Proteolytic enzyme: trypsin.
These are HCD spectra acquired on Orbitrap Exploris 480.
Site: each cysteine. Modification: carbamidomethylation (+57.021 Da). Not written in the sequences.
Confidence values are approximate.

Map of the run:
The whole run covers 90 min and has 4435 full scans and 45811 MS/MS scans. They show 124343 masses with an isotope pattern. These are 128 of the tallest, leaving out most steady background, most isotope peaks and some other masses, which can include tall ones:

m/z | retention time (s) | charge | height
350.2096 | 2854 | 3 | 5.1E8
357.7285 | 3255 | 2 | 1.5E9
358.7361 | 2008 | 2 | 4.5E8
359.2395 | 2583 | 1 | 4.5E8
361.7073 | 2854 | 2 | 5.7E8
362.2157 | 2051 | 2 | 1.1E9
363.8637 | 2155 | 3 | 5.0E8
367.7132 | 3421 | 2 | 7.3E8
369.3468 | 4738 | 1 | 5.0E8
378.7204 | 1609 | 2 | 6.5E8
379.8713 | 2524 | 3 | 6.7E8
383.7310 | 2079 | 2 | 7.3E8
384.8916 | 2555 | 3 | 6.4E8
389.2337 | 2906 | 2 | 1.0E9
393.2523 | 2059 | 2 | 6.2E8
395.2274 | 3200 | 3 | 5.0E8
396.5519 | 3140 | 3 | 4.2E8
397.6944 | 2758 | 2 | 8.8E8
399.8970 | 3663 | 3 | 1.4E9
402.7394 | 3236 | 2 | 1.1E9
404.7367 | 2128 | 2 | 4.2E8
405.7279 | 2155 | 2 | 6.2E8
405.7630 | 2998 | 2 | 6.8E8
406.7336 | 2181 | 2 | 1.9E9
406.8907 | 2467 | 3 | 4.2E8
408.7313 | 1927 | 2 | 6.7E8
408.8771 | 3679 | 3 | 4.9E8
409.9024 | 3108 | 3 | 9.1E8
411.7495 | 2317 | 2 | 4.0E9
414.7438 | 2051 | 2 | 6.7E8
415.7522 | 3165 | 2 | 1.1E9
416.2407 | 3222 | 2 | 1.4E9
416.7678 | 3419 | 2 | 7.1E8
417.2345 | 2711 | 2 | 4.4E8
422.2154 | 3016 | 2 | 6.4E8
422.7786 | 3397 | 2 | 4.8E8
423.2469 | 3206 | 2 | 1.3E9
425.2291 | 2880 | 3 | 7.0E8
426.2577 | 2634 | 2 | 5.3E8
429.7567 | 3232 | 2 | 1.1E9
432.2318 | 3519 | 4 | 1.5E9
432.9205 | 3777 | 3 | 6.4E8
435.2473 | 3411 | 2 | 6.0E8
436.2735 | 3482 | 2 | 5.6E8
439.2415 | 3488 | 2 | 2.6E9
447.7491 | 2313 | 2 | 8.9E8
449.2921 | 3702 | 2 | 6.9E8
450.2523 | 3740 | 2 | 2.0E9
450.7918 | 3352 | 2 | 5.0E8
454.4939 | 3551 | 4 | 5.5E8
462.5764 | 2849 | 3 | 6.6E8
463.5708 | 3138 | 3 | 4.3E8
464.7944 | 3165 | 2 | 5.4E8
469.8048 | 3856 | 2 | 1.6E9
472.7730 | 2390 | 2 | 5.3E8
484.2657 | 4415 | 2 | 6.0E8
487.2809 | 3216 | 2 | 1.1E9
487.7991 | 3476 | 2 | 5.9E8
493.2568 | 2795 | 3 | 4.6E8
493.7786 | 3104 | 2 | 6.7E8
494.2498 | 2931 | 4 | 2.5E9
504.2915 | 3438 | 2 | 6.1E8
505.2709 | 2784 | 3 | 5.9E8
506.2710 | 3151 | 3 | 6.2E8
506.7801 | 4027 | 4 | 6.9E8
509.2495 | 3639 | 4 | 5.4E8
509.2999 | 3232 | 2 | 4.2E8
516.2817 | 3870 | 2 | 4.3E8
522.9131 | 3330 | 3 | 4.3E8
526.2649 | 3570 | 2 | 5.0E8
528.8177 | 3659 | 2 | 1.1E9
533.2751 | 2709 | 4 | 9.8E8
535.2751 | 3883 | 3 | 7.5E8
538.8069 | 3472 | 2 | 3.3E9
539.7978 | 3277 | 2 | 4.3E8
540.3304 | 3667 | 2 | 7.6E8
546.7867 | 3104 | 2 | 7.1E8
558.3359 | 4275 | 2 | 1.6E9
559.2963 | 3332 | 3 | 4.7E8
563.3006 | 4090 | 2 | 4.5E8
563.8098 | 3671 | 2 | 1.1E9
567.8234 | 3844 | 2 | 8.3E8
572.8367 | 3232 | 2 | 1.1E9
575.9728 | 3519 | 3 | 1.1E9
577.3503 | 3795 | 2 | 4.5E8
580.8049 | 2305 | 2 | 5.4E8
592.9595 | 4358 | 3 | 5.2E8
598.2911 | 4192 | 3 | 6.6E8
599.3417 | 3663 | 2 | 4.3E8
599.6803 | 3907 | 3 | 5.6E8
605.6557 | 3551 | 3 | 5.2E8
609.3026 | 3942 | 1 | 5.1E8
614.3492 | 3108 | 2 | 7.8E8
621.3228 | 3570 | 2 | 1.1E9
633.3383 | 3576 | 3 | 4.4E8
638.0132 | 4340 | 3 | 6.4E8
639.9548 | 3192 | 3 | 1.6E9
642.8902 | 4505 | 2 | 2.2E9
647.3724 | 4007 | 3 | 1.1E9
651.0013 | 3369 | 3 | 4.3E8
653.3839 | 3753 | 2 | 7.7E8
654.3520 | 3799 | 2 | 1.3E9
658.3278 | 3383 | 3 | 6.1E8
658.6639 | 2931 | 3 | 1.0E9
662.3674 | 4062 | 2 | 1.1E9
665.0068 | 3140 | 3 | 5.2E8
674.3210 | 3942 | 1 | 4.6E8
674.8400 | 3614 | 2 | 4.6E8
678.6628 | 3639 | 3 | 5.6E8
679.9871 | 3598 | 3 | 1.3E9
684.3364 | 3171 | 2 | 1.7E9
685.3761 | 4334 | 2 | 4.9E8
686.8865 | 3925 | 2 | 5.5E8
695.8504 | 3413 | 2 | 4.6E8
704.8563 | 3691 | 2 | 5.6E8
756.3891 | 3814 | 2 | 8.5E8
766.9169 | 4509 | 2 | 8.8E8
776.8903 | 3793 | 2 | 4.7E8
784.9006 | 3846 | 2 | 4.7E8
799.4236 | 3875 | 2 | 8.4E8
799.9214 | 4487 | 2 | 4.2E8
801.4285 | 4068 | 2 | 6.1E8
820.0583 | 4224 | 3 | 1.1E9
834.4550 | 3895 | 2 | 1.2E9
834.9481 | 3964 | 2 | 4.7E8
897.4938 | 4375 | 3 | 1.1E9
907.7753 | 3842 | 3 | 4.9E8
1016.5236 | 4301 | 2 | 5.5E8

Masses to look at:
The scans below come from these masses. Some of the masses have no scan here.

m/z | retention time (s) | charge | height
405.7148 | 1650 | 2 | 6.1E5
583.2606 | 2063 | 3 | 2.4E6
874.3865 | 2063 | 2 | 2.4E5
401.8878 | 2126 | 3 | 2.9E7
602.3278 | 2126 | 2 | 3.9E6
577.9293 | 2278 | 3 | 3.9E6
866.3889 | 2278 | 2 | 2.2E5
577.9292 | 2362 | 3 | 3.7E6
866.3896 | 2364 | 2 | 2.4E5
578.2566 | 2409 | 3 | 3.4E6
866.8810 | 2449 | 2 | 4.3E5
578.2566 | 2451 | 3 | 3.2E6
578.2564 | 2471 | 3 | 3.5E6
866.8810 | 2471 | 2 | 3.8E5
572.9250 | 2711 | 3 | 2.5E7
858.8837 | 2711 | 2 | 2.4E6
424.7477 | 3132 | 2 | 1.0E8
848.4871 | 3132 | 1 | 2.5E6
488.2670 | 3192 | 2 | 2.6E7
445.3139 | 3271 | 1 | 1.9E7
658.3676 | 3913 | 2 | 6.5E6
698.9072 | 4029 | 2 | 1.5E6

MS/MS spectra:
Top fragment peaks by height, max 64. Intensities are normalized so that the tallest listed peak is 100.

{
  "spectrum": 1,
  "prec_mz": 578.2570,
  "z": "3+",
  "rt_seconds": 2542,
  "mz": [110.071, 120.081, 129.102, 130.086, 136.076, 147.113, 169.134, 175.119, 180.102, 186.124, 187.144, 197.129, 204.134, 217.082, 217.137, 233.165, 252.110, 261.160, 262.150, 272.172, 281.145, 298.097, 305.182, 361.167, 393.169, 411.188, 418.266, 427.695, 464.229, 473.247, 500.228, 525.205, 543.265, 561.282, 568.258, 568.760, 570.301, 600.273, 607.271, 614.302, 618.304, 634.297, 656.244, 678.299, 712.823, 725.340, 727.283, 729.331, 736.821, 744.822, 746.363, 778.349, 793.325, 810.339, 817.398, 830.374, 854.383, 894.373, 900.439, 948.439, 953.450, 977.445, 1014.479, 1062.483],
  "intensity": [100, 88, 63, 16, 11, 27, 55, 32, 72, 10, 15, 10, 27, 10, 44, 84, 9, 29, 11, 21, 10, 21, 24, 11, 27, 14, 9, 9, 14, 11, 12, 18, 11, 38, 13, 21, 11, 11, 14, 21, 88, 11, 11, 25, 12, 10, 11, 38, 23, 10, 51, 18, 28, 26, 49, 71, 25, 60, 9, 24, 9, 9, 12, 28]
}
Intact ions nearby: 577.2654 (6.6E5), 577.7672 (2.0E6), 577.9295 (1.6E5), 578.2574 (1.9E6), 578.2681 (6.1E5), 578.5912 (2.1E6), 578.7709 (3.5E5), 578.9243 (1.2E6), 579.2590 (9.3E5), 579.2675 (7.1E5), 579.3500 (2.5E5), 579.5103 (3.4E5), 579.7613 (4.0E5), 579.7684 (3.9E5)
Best candidate: IM[+15.9949]N[+0.9840]GTHNMAQGPAMSR
Confidence: good
Fragment annotation:
mz,ion
110.071,H immonium
175.119,y1
197.129,b2-CH4SO
262.150,y2
281.145,y5(2+)
393.169,b7(2+)
464.229,y4
561.282,y5
600.273,y11(2+)
618.304,y6
729.331,y7-NH3
736.821,y14(2+)
746.363,y7
810.339,y15(2+)
817.398,y8
948.439,y9
1062.483,y10

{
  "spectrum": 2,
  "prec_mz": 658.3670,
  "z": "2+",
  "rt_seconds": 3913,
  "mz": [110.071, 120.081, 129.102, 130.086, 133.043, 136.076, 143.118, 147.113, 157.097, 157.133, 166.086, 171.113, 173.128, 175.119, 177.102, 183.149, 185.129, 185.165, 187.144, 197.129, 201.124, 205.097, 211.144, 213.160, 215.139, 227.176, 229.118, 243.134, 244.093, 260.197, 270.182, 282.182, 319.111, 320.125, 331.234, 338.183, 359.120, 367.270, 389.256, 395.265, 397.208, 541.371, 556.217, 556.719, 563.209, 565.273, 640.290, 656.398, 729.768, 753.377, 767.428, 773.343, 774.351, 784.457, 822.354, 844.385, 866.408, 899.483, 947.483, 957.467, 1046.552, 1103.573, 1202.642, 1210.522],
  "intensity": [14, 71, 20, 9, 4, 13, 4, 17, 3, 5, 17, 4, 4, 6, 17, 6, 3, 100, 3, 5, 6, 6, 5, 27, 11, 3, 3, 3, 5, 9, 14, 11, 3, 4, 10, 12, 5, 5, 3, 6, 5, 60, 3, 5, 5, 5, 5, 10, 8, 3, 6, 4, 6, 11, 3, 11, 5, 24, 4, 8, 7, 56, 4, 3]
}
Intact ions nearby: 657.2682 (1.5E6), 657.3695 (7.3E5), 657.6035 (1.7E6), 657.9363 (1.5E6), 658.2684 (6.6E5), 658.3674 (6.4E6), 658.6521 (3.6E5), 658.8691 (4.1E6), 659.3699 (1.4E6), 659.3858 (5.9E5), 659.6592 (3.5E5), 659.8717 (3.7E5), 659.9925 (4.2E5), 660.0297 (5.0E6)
Best candidate: LVGFDQDPLAIK
Confidence: firm
Fragment annotation:
mz,ion
120.081,F immonium
129.102,y1-H2O
130.086,y1-NH3
147.113,y1
157.097,internal VG
157.133,internal LA-CO
177.102,internal GF-CO
183.149,internal PL-CO
185.129,internal LA
185.165,a2
205.097,internal GF
211.144,internal PL
213.160,b2
244.093,internal DQ
260.197,y2
270.182,b3
282.182,internal PLA
320.125,internal GFD
331.234,y3
359.120,internal DQD
395.265,internal PLAI
397.208,internal DPLA
541.371,y5
656.398,y6
767.428,y7-NH3
784.457,y7
899.483,y8
1046.552,y9
1103.573,y10
1202.642,y11

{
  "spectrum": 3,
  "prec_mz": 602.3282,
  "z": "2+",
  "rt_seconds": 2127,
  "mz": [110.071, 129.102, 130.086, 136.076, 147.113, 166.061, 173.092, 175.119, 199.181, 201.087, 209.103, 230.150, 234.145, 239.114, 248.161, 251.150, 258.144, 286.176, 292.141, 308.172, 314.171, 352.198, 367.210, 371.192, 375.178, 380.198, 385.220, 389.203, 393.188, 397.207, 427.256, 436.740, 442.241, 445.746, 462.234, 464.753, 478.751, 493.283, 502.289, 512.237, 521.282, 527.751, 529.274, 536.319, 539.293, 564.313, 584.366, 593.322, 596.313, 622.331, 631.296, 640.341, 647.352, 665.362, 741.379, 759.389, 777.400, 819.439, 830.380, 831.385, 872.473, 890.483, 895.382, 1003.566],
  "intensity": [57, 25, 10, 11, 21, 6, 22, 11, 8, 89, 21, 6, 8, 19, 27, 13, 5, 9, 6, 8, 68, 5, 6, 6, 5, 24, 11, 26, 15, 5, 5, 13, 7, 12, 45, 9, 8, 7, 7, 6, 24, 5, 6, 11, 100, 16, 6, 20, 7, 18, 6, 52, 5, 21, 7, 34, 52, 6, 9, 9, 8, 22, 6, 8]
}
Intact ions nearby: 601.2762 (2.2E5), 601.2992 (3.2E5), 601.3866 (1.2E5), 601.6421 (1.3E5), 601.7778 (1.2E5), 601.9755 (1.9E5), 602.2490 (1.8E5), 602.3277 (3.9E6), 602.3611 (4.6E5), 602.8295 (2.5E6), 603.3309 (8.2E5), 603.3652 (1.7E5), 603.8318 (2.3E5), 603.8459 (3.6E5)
Best candidate: AEIIHTPGHTK
Confidence: firm
Fragment annotation:
mz,ion
110.071,H immonium
129.102,y1-H2O
130.086,y1-NH3
147.113,y1
173.092,a2
201.087,b2
230.150,y2-H2O
239.114,internal HT
248.161,y2
251.150,internal IH
286.176,a3
292.141,internal PGH
314.171,b3
352.198,internal IHT
367.210,y3-H2O
380.198,y7-H2O(2+)
385.220,y3
389.203,y7(2+)
393.188,internal HTPG
427.256,b4
436.740,y8-H2O(2+)
442.241,y4
445.746,y8(2+)
478.751,b9(2+)
493.283,y9-H2O(2+)
502.289,y9(2+)
521.282,y5-H2O
529.274,b10(2+)
536.319,a5
539.293,y5
564.313,b5
593.322,prec-H2O(2+)
622.331,y6-H2O
640.341,y6
647.352,b6-H2O
665.362,b6
759.389,y7-H2O
777.400,y7
819.439,b8
872.473,y8-H2O
890.483,y8
1003.566,y9

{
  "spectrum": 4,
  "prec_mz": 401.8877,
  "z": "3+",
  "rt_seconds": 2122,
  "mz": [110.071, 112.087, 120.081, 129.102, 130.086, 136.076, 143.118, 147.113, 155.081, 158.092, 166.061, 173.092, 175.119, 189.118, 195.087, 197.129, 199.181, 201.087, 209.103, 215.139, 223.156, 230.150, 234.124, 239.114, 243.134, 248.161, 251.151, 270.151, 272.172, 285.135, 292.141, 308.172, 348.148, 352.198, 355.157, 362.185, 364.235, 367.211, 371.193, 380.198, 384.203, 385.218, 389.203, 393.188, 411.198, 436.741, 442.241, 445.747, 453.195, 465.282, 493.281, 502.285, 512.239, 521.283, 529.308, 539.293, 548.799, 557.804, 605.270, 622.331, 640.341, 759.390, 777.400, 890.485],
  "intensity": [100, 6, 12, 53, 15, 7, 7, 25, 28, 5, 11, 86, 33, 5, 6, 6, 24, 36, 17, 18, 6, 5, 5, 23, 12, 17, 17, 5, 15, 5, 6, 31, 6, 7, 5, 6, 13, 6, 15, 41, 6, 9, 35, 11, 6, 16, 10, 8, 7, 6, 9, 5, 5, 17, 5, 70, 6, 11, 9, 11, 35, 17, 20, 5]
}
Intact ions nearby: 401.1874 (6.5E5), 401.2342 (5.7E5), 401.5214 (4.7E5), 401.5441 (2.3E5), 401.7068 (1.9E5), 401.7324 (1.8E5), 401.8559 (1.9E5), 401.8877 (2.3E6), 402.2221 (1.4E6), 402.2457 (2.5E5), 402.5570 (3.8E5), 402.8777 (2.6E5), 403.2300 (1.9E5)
Same neutral mass as scan 3, at another charge and at about the same time. Shared peaks include scan 3's y4, y5, y6, y7, y7(2+), y8, y8(2+) and y9(2+).
Best candidate: AEIIHTPGHTK
Confidence: firm
Fragment annotation:
mz,ion
110.071,H immonium
129.102,y1-H2O
130.086,y1-NH3
147.113,y1
155.081,internal PG
173.092,a2
195.087,internal GH
201.087,b2
215.139,internal EI-CO
223.156,internal IH-CO
230.150,y2-H2O
239.114,internal HT
243.134,internal EI
248.161,y2
251.151,internal IH
270.151,y5(2+)
292.141,internal PGH
352.198,internal IHT
364.235,internal IIH
367.211,y3-H2O
380.198,y7-H2O(2+)
385.218,y3
389.203,y7(2+)
393.188,internal HTPG
436.741,y8-H2O(2+)
442.241,y4
445.747,y8(2+)
465.282,internal IIHT
493.281,y9-H2O(2+)
502.285,y9(2+)
521.283,y5-H2O
539.293,y5
557.804,y10-H2O(2+)
622.331,y6-H2O
640.341,y6
759.390,y7-H2O
777.400,y7
890.485,y8

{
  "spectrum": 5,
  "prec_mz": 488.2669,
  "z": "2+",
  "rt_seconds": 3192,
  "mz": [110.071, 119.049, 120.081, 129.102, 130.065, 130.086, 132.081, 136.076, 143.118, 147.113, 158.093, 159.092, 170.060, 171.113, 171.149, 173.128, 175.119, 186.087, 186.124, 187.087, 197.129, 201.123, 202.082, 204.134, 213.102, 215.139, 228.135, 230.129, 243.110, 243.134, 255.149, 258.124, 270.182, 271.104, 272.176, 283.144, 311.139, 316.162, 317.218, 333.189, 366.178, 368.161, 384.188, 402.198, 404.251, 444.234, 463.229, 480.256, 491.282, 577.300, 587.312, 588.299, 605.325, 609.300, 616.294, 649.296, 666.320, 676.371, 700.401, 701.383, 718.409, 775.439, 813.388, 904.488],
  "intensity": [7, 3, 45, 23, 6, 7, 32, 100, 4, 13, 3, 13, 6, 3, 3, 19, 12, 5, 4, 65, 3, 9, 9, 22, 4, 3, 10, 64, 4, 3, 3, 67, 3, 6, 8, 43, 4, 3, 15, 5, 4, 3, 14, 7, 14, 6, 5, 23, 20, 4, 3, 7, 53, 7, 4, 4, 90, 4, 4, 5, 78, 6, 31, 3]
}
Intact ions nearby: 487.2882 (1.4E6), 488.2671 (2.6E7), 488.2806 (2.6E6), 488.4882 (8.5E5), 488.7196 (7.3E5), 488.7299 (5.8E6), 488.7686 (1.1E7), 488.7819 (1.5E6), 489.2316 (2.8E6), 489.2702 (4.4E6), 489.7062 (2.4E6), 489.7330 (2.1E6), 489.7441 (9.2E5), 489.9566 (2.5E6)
Best candidate: AWINSSLGK
Confidence: firm
Fragment annotation:
mz,ion
129.102,y1-H2O
130.086,y1-NH3
147.113,y1
159.092,W immonium
186.124,y2-H2O
204.134,y2
230.129,a2
258.124,b2
317.218,y3
402.198,internal INSS
404.251,y4
444.234,y8-NH3(2+)
491.282,y5
587.312,y6-H2O
588.299,y6-NH3
605.325,y6
700.401,y7-H2O
701.383,y7-NH3
718.409,y7
904.488,y8

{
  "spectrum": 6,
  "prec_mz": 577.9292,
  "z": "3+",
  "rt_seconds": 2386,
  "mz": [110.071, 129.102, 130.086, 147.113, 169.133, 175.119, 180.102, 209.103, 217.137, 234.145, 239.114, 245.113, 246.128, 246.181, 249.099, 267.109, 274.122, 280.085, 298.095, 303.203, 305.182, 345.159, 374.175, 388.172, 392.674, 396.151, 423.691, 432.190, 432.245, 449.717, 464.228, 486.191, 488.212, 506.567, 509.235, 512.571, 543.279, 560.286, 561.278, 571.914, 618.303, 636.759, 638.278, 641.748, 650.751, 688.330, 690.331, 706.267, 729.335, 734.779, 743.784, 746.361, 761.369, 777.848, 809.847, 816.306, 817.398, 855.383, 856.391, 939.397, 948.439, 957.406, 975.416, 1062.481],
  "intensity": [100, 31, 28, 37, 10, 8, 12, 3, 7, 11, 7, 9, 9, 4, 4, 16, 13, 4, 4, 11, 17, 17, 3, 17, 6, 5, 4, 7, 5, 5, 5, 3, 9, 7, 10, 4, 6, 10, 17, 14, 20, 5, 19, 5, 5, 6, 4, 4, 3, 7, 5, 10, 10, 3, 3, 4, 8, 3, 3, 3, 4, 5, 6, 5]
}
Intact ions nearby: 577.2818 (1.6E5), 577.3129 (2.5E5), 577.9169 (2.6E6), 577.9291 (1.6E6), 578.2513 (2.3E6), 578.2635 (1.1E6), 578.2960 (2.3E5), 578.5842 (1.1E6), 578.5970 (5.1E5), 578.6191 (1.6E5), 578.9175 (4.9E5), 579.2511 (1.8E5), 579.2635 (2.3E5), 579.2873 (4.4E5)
Compared with scan 1, the neutral mass is about 0.98 Da lighter. Recurring here: scan 1's y1, y4, y5, y6, y7, y8, y9 and y10. Shifted by that mass, divided by the ion's charge: that scan's b7(2+) to 392.674, y15(2+) to 809.847.
Best candidate: IM[+15.9949]NGTHNMAQGPAMSR
Confidence: firm
Fragment annotation:
mz,ion
110.071,H immonium
175.119,y1
392.674,b7(2+)
432.190,b4
464.228,y4
561.278,y5
618.303,y6
729.335,y7-NH3
746.361,y7
777.848,y15-CH4SO(2+)
809.847,y15(2+)
817.398,y8
948.439,y9
1062.481,y10

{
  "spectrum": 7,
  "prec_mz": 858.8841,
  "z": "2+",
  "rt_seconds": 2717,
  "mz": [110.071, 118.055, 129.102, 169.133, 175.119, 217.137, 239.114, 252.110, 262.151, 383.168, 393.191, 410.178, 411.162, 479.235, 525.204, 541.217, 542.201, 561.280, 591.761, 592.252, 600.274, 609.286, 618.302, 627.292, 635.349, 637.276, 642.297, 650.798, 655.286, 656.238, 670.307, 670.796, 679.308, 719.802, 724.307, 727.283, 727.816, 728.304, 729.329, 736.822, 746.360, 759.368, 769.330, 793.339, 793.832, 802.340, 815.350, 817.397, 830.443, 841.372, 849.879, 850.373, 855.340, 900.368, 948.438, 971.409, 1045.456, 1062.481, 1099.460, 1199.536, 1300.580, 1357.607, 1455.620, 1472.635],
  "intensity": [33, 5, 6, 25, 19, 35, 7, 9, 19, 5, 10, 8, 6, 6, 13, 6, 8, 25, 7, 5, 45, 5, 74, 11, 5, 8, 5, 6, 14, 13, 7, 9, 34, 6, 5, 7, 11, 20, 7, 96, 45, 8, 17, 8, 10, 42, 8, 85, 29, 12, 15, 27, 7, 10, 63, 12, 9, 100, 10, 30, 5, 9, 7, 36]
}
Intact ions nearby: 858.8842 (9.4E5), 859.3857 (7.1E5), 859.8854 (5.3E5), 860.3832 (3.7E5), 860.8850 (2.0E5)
Relative to scan 1, this peptide measures about 16.00 Da lighter. The peaks in common include that scan's y5, y6, y7, y8, y9, y10, y11(2+) and y14(2+). Moved by the same mass, divided by the ion's charge: that scan's y15(2+) to 802.340.
Best candidate: IMN[+0.9840]GTHNMAQGPAMSR
Confidence: firm
Fragment annotation:
mz,ion
110.071,H immonium
175.119,y1
217.137,a2
239.114,internal TH
252.110,internal HN
262.151,y2
393.191,y3
410.178,internal GTHN
411.162,internal N[+0.9840]GTH
561.280,y5
591.761,y11-NH3(2+)
600.274,y11(2+)
618.302,y6
627.292,a6
637.276,b6-H2O
650.798,y12(2+)
655.286,b6
670.307,y13-H2O(2+)
670.796,y13-NH3(2+)
679.308,y13(2+)
719.802,b14-NH3(2+)
727.816,y14-H2O(2+)
728.304,b14(2+)
729.329,y7-NH3
736.822,y14(2+)
746.360,y7
769.330,b7
793.339,y15-H2O(2+)
793.832,y15-NH3(2+)
802.340,y15(2+)
817.397,y8
849.879,prec-H2O(2+)
850.373,prec-NH3(2+)
900.368,b8
948.438,y9
971.409,b9
1045.456,y10-NH3
1062.481,y10
1099.460,b10
1199.536,y11
1300.580,y12
1357.607,y13
1455.620,b14
1472.635,y14

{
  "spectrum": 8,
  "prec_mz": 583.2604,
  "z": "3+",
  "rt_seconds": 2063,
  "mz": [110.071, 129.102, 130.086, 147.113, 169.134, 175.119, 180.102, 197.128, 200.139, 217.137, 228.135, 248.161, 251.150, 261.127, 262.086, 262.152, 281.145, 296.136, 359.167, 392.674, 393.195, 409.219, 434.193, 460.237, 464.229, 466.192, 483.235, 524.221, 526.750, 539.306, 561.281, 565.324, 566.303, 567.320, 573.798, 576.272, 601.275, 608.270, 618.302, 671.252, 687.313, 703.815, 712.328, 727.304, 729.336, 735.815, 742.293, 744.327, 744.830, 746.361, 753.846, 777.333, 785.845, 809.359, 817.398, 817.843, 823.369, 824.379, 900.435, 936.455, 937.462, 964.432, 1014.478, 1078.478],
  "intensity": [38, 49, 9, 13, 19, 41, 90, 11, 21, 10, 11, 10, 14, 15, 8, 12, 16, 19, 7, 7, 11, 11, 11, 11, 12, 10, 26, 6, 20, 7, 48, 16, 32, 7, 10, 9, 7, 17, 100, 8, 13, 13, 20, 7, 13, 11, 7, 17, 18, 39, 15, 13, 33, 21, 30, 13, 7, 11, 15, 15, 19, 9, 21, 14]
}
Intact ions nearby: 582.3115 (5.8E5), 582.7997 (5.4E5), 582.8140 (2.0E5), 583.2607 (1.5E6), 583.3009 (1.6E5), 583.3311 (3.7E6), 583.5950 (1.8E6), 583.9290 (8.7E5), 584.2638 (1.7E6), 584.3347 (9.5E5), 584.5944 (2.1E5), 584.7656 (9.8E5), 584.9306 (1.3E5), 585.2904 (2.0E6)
Against scan 6, this peptide measures about 15.99 Da heavier. The peaks in common include scan 6's b7(2+), y1, y4, y5, y6, y7 and y8. Moved by the same mass, divided by the ion's charge: scan 6's y9 to 964.432, y10 to 1078.478, y15(2+) to 817.843.
Best candidate: IM[+15.9949]NGTHNM[+15.9949]AQGPAMSR
Confidence: firm
Fragment annotation:
mz,ion
110.071,H immonium
175.119,y1
197.128,b2-CH4SO
261.127,b2
262.086,internal M[+15.9949]N
262.152,y2
281.145,y5(2+)
296.136,internal GTH
392.674,b7(2+)
393.195,y3
464.229,y4
466.192,b8(2+)
561.281,y5
576.272,y11-CH4SO(2+)
601.275,y6-NH3
608.270,y11(2+)
618.302,y6
687.313,y13(2+)
712.328,y14-CH4SO(2+)
729.336,y7-NH3
735.815,y14-NH3(2+)
744.327,y14(2+)
744.830,y14(2+)+i
746.361,y7
785.845,y15-CH4SO(2+)
817.398,y8
817.843,y15(2+)
900.435,y9-CH4SO
964.432,y9
1014.478,y10-CH4SO
1078.478,y10

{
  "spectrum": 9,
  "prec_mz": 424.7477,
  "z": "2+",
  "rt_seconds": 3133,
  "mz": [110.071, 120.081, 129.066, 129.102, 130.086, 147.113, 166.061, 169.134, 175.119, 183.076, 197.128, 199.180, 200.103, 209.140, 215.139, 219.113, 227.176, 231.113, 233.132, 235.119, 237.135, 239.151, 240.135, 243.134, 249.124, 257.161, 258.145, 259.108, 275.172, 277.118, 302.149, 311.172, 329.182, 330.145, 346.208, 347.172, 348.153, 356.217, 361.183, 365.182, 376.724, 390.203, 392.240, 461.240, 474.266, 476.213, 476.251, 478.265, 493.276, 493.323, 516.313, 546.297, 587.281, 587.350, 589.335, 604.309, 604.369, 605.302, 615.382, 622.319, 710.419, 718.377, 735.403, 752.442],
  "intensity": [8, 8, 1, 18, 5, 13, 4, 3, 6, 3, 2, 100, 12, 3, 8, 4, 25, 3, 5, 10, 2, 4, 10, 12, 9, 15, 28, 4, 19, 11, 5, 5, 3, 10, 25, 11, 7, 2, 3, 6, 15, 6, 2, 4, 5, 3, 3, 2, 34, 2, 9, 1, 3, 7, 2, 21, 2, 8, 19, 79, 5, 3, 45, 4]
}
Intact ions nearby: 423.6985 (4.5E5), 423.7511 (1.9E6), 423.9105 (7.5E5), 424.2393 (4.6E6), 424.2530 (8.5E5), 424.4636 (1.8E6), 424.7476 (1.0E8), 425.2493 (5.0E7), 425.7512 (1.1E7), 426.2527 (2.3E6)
Best candidate: LLEFAQK
Confidence: firm
Fragment annotation:
mz,ion
120.081,F immonium
129.102,y1-H2O
130.086,y1-NH3
147.113,y1
199.180,a2
200.103,internal AQ
215.139,internal LE-CO
219.113,internal FA
227.176,b2
243.134,internal LE
249.124,internal EF-CO
257.161,y2-H2O
258.145,y2-NH3
259.108,internal EF-H2O
275.172,y2
277.118,internal EF
329.182,y3-NH3
330.145,internal EFA-H2O
346.208,y3
347.172,internal FAQ
348.153,internal EFA
356.217,b3
390.203,internal LEF
461.240,internal LEFA
476.213,internal EFAQ
476.251,y4-NH3
493.276,y4
604.309,y5-H2O
622.319,y5
718.377,y6-NH3
735.403,y6

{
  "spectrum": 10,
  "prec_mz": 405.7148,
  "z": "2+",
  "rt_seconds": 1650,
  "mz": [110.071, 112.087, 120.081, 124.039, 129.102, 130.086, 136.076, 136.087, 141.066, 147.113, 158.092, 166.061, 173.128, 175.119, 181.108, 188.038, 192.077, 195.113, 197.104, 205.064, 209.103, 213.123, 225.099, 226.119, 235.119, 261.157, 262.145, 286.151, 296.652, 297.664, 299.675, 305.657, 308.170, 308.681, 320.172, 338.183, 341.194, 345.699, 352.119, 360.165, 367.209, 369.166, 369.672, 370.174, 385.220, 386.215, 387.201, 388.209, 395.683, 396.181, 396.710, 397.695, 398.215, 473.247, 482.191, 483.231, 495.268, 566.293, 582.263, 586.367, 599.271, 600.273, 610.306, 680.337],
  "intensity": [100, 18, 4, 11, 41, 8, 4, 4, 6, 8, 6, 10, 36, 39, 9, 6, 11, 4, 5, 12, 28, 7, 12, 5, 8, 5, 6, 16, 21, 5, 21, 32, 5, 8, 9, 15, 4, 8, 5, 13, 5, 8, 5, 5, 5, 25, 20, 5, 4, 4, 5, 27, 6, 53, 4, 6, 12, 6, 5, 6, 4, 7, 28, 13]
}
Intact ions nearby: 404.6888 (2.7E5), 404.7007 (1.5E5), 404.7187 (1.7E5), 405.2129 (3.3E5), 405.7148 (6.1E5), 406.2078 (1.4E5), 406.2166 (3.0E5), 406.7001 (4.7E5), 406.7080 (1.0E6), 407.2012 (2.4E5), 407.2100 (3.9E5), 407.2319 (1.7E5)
Best candidate: SLHSPNR
Confidence: good
Fragment annotation:
mz,ion
110.071,H immonium
112.087,R-NH3 immonium
158.092,y1-NH3
173.128,a2
175.119,y1
197.104,internal HS-CO
225.099,internal HS
296.652,y5-H2O(2+)
305.657,y5(2+)
320.172,b3-H2O
338.183,b3
386.215,y3
396.710,prec-H2O(2+)
473.247,y4
610.306,y5

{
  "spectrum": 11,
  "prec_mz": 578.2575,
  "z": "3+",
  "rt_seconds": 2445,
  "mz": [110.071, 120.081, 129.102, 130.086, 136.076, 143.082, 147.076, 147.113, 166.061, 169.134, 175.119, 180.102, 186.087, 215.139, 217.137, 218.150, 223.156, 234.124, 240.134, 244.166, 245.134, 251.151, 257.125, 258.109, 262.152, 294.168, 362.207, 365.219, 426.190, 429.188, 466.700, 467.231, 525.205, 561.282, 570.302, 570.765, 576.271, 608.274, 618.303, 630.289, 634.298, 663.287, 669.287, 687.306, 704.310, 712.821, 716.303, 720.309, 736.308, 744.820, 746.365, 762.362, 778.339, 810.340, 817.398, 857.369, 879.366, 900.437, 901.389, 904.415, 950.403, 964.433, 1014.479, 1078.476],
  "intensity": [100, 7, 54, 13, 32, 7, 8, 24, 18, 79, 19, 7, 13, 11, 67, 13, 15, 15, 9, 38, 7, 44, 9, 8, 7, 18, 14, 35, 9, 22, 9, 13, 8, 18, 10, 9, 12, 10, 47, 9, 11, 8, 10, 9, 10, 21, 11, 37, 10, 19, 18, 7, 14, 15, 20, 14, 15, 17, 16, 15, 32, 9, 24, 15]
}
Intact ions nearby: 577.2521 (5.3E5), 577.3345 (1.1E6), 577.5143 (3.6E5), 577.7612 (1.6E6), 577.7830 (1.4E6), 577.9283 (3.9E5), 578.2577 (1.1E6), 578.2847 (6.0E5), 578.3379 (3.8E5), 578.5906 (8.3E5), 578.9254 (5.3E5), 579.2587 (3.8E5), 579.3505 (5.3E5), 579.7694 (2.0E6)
Same precursor as scan 1, but 2 min earlier. A modification may sit on another residue here, which would move the fragments between the two sites. Recurring here: scan 1's y1, y2, y5, y6, y7, y8 and y15(2+).
Best candidate: IMN[+0.9840]GTHNM[+15.9949]AQGPAMSR
Confidence: firm
Fragment annotation:
mz,ion
110.071,H immonium
175.119,y1
217.137,a2
245.134,b2
257.125,internal AQG
262.152,y2
561.282,y5
576.271,y11-CH4SO(2+)
608.274,y11(2+)
618.303,y6
687.306,y13(2+)
712.821,y14-CH4SO(2+)
736.308,b14(2+)
744.820,y14(2+)
746.365,y7
778.339,y15-CH4SO(2+)
810.340,y15(2+)
817.398,y8
900.437,y9-CH4SO
964.433,y9
1014.479,y10-CH4SO
1078.476,y10

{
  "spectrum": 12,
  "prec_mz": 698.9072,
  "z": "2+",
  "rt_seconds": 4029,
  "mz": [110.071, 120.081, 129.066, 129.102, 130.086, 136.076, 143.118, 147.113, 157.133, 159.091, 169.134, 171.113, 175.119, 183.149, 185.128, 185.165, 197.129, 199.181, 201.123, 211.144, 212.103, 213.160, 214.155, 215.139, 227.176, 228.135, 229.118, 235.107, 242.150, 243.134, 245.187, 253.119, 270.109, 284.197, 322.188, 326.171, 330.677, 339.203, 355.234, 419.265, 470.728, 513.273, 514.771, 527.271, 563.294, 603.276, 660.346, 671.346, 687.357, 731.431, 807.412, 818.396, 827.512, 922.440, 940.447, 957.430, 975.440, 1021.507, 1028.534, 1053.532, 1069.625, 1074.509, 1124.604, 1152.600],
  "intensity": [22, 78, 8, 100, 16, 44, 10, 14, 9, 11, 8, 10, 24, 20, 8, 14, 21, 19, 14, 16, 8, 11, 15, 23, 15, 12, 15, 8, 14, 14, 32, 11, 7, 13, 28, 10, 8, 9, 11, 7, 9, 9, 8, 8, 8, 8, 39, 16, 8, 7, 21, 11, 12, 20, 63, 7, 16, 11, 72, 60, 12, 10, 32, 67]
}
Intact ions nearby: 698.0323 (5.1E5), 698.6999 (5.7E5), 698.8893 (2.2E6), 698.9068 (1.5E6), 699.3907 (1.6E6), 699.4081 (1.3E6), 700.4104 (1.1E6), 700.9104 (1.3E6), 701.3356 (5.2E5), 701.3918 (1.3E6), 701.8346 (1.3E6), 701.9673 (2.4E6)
Best candidate: no reliable match

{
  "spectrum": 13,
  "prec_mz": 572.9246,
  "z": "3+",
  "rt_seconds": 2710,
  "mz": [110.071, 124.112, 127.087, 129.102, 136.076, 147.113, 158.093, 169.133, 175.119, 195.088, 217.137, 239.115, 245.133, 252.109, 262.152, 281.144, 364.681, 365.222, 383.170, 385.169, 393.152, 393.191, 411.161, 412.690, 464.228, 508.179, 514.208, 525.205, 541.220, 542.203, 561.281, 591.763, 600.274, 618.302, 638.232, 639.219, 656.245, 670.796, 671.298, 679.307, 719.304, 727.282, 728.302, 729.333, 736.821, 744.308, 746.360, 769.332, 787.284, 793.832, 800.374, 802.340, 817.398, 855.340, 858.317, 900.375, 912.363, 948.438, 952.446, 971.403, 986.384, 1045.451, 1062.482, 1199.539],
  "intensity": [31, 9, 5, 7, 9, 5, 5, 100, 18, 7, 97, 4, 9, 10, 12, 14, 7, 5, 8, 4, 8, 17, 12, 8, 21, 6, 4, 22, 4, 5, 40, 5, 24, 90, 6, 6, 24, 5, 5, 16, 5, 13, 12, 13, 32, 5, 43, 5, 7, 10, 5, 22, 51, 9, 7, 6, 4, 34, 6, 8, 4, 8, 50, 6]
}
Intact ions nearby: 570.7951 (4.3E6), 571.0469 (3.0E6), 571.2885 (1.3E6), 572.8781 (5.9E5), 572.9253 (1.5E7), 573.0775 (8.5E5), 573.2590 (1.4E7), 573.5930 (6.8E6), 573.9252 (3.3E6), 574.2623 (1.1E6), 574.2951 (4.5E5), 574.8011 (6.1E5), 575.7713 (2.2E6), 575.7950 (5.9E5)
Same neutral mass as scan 7, at another charge and at about the same time. The peaks in common include scan 7's y8, y9, y10, y11, y11(2+), y13(2+), y14(2+) and y15(2+).
Best candidate: IMN[+0.9840]GTHNMAQGPAMSR
Confidence: firm
Fragment annotation:
mz,ion
110.071,H immonium
158.093,y1-NH3
175.119,y1
217.137,a2
239.115,internal TH
245.133,b2
252.109,internal HN
262.152,y2
281.144,y5(2+)
364.681,y7-H2O(2+)
385.169,b7(2+)
393.191,y3
411.161,internal N[+0.9840]GTH
464.228,y4
561.281,y5
591.763,y11-NH3(2+)
600.274,y11(2+)
618.302,y6
670.796,y13-NH3(2+)
671.298,y13-NH3(2+)+i
679.307,y13(2+)
719.304,b14-H2O(2+)
729.333,y7-NH3
736.821,y14(2+)
746.360,y7
769.332,b7
793.832,y15-NH3(2+)
800.374,y8-NH3
802.340,y15(2+)
817.398,y8
900.375,b8
948.438,y9
971.403,b9
1045.451,y10-NH3
1062.482,y10
1199.539,y11

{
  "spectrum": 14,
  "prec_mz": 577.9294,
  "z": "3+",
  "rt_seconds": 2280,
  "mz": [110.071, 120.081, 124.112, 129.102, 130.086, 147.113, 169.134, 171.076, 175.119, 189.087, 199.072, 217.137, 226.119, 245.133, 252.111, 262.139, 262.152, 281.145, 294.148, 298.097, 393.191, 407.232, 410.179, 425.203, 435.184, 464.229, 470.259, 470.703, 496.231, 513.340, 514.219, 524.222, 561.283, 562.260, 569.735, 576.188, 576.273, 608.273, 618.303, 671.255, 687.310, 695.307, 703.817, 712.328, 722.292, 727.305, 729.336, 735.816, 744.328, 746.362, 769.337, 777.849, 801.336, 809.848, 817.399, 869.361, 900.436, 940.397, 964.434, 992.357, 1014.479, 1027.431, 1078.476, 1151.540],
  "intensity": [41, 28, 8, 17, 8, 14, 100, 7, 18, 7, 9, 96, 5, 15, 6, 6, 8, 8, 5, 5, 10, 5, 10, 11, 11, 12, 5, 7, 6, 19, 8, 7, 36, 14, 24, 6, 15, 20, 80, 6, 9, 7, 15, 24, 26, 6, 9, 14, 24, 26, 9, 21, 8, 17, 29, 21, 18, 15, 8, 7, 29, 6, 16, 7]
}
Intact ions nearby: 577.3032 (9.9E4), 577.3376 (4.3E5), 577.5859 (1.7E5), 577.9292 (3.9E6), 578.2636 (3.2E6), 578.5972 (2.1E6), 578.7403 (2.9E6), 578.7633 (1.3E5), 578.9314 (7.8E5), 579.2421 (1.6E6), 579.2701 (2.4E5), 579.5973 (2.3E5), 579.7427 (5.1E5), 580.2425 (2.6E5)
The same precursor as scan 6, but 2 min earlier. A modification may sit on another residue here, which would move the fragments between the two sites. Recurring here: that scan's y1, y4, y5, y6, y7, y8 and y15(2+).
Best candidate: IMNGTHNM[+15.9949]AQGPAMSR
Confidence: firm
Fragment annotation:
mz,ion
110.071,H immonium
175.119,y1
217.137,a2
226.119,internal GPA
245.133,b2
252.111,internal HN
262.152,y2
281.145,y5(2+)
393.191,y3
410.179,internal NGTH
464.229,y4
561.283,y5
576.273,y11-CH4SO(2+)
608.273,y11(2+)
618.303,y6
687.310,y13(2+)
712.328,y14-CH4SO(2+)
727.305,b14-NH3(2+)
729.336,y7-NH3
735.816,b14(2+)
744.328,y14(2+)
746.362,y7
777.849,y15-CH4SO(2+)
801.336,y15-NH3(2+)
809.848,y15(2+)
817.399,y8
900.436,y9-CH4SO
964.434,y9
1014.479,y10-CH4SO
1078.476,y10
1151.540,y11-CH4SO

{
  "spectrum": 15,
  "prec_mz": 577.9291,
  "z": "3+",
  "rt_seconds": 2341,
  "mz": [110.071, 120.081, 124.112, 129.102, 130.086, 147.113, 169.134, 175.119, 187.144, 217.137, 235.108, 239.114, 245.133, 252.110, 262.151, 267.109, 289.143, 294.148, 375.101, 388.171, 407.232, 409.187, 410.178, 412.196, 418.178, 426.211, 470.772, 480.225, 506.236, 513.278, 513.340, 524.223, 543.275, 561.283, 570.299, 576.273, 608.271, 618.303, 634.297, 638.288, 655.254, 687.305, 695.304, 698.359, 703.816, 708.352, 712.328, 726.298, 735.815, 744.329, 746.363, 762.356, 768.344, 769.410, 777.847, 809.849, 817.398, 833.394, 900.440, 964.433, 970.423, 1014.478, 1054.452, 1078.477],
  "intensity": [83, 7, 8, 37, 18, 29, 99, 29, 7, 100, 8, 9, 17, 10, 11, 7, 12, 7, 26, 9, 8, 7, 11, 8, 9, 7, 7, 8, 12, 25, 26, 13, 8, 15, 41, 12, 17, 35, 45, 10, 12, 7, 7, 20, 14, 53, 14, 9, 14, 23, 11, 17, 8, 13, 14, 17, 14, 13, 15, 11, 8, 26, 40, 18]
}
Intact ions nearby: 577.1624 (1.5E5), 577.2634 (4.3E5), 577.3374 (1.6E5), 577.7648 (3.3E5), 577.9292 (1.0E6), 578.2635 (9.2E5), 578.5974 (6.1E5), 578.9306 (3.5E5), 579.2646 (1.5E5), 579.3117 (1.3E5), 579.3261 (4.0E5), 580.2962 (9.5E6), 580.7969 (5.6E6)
The same precursor as scan 14. A modification may sit on another residue here, which would move the fragments between the two sites. Recurring here: that scan's y1, y2, y9, y10, y11(2+), y13(2+), y14(2+) and y15(2+).
Best candidate: IMNGTHNMAQGPAM[+15.9949]SR
Confidence: firm
Fragment annotation:
mz,ion
110.071,H immonium
175.119,y1
217.137,a2
245.133,b2
262.151,y2
289.143,y5(2+)
409.187,y3
410.178,internal NGTH
480.225,y4
513.278,y5-CH4SO
570.299,y6-CH4SO
576.273,y11-CH4SO(2+)
608.271,y11(2+)
634.297,y6
687.305,y13(2+)
698.359,y7-CH4SO
712.328,y14-CH4SO(2+)
735.815,b14(2+)
744.329,y14(2+)
762.356,y7
768.344,b7
777.847,y15-CH4SO(2+)
809.849,y15(2+)
833.394,y8
900.440,y9-CH4SO
964.433,y9
970.423,b9
1014.478,y10-CH4SO
1078.477,y10

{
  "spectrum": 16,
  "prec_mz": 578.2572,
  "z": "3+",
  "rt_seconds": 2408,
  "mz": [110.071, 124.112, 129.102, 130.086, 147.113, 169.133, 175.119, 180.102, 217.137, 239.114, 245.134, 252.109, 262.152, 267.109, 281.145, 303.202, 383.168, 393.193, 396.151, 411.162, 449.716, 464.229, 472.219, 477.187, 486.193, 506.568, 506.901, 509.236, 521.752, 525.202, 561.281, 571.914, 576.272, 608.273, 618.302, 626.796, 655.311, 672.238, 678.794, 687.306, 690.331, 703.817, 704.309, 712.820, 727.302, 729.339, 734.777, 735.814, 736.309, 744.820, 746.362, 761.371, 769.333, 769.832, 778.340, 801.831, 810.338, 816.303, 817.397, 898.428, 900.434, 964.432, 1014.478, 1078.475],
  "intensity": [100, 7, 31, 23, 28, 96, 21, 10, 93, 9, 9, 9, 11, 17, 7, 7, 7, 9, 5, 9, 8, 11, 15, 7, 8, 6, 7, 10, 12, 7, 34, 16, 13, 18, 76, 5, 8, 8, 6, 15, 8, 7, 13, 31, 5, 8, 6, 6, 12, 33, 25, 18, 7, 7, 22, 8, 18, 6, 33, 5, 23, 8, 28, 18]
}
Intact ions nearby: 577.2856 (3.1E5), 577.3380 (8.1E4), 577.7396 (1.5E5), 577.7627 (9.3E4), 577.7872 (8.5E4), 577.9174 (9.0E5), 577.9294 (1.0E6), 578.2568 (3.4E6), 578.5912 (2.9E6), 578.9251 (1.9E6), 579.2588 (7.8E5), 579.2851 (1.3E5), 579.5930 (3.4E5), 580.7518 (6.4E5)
The same precursor as scan 1, but 2 min earlier. A modification may sit on another residue here, which would move the fragments between the two sites. Recurring here: that scan's y2, y4, y5, y5(2+), y6, y7, y8 and y15(2+).
Best candidate: IMN[+0.9840]GTHNM[+15.9949]AQGPAMSR
Confidence: firm
Fragment annotation:
mz,ion
110.071,H immonium
175.119,y1
217.137,a2
239.114,internal TH
245.134,b2
252.109,internal HN
262.152,y2
281.145,y5(2+)
393.193,y3
411.162,internal N[+0.9840]GTH
464.229,y4
561.281,y5
576.272,y11-CH4SO(2+)
608.273,y11(2+)
618.302,y6
655.311,y13-CH4SO(2+)
678.794,y13-NH3(2+)
687.306,y13(2+)
712.820,y14-CH4SO(2+)
727.302,b14-H2O(2+)
729.339,y7-NH3
735.814,y14-H2O(2+)
736.309,b14(2+)
744.820,y14(2+)
746.362,y7
769.333,b7
778.340,y15-CH4SO(2+)
801.831,y15-NH3(2+)
810.338,y15(2+)
817.397,y8
900.434,y9-CH4SO
964.432,y9
1014.478,y10-CH4SO
1078.475,y10

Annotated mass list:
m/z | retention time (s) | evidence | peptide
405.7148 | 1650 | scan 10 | SLHSPNR
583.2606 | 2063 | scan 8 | IM[+15.9949]NGTHNM[+15.9949]AQGPAMSR
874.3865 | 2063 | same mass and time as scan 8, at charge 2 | IM[+15.9949]NGTHNM[+15.9949]AQGPAMSR
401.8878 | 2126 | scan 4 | AEIIHTPGHTK
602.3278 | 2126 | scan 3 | AEIIHTPGHTK
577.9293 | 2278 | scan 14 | IMNGTHNM[+15.9949]AQGPAMSR
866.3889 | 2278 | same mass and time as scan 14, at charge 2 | IMNGTHNM[+15.9949]AQGPAMSR
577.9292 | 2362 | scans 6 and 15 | IM[+15.9949]NGTHNMAQGPAMSR
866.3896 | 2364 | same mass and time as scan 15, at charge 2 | IMNGTHNMAQGPAM[+15.9949]SR
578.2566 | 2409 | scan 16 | IMN[+0.9840]GTHNM[+15.9949]AQGPAMSR
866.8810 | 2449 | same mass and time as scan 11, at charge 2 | IMN[+0.9840]GTHNM[+15.9949]AQGPAMSR
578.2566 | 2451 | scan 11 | IMN[+0.9840]GTHNM[+15.9949]AQGPAMSR
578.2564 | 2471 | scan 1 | IM[+15.9949]N[+0.9840]GTHNMAQGPAMSR
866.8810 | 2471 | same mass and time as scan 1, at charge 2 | IM[+15.9949]N[+0.9840]GTHNMAQGPAMSR
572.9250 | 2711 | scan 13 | IMN[+0.9840]GTHNMAQGPAMSR
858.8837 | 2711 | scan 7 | IMN[+0.9840]GTHNMAQGPAMSR
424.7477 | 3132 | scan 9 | LLEFAQK
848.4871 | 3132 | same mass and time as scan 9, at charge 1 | LLEFAQK
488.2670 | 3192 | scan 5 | AWINSSLGK
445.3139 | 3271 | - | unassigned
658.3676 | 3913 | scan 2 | LVGFDQDPLAIK
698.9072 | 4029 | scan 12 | unassigned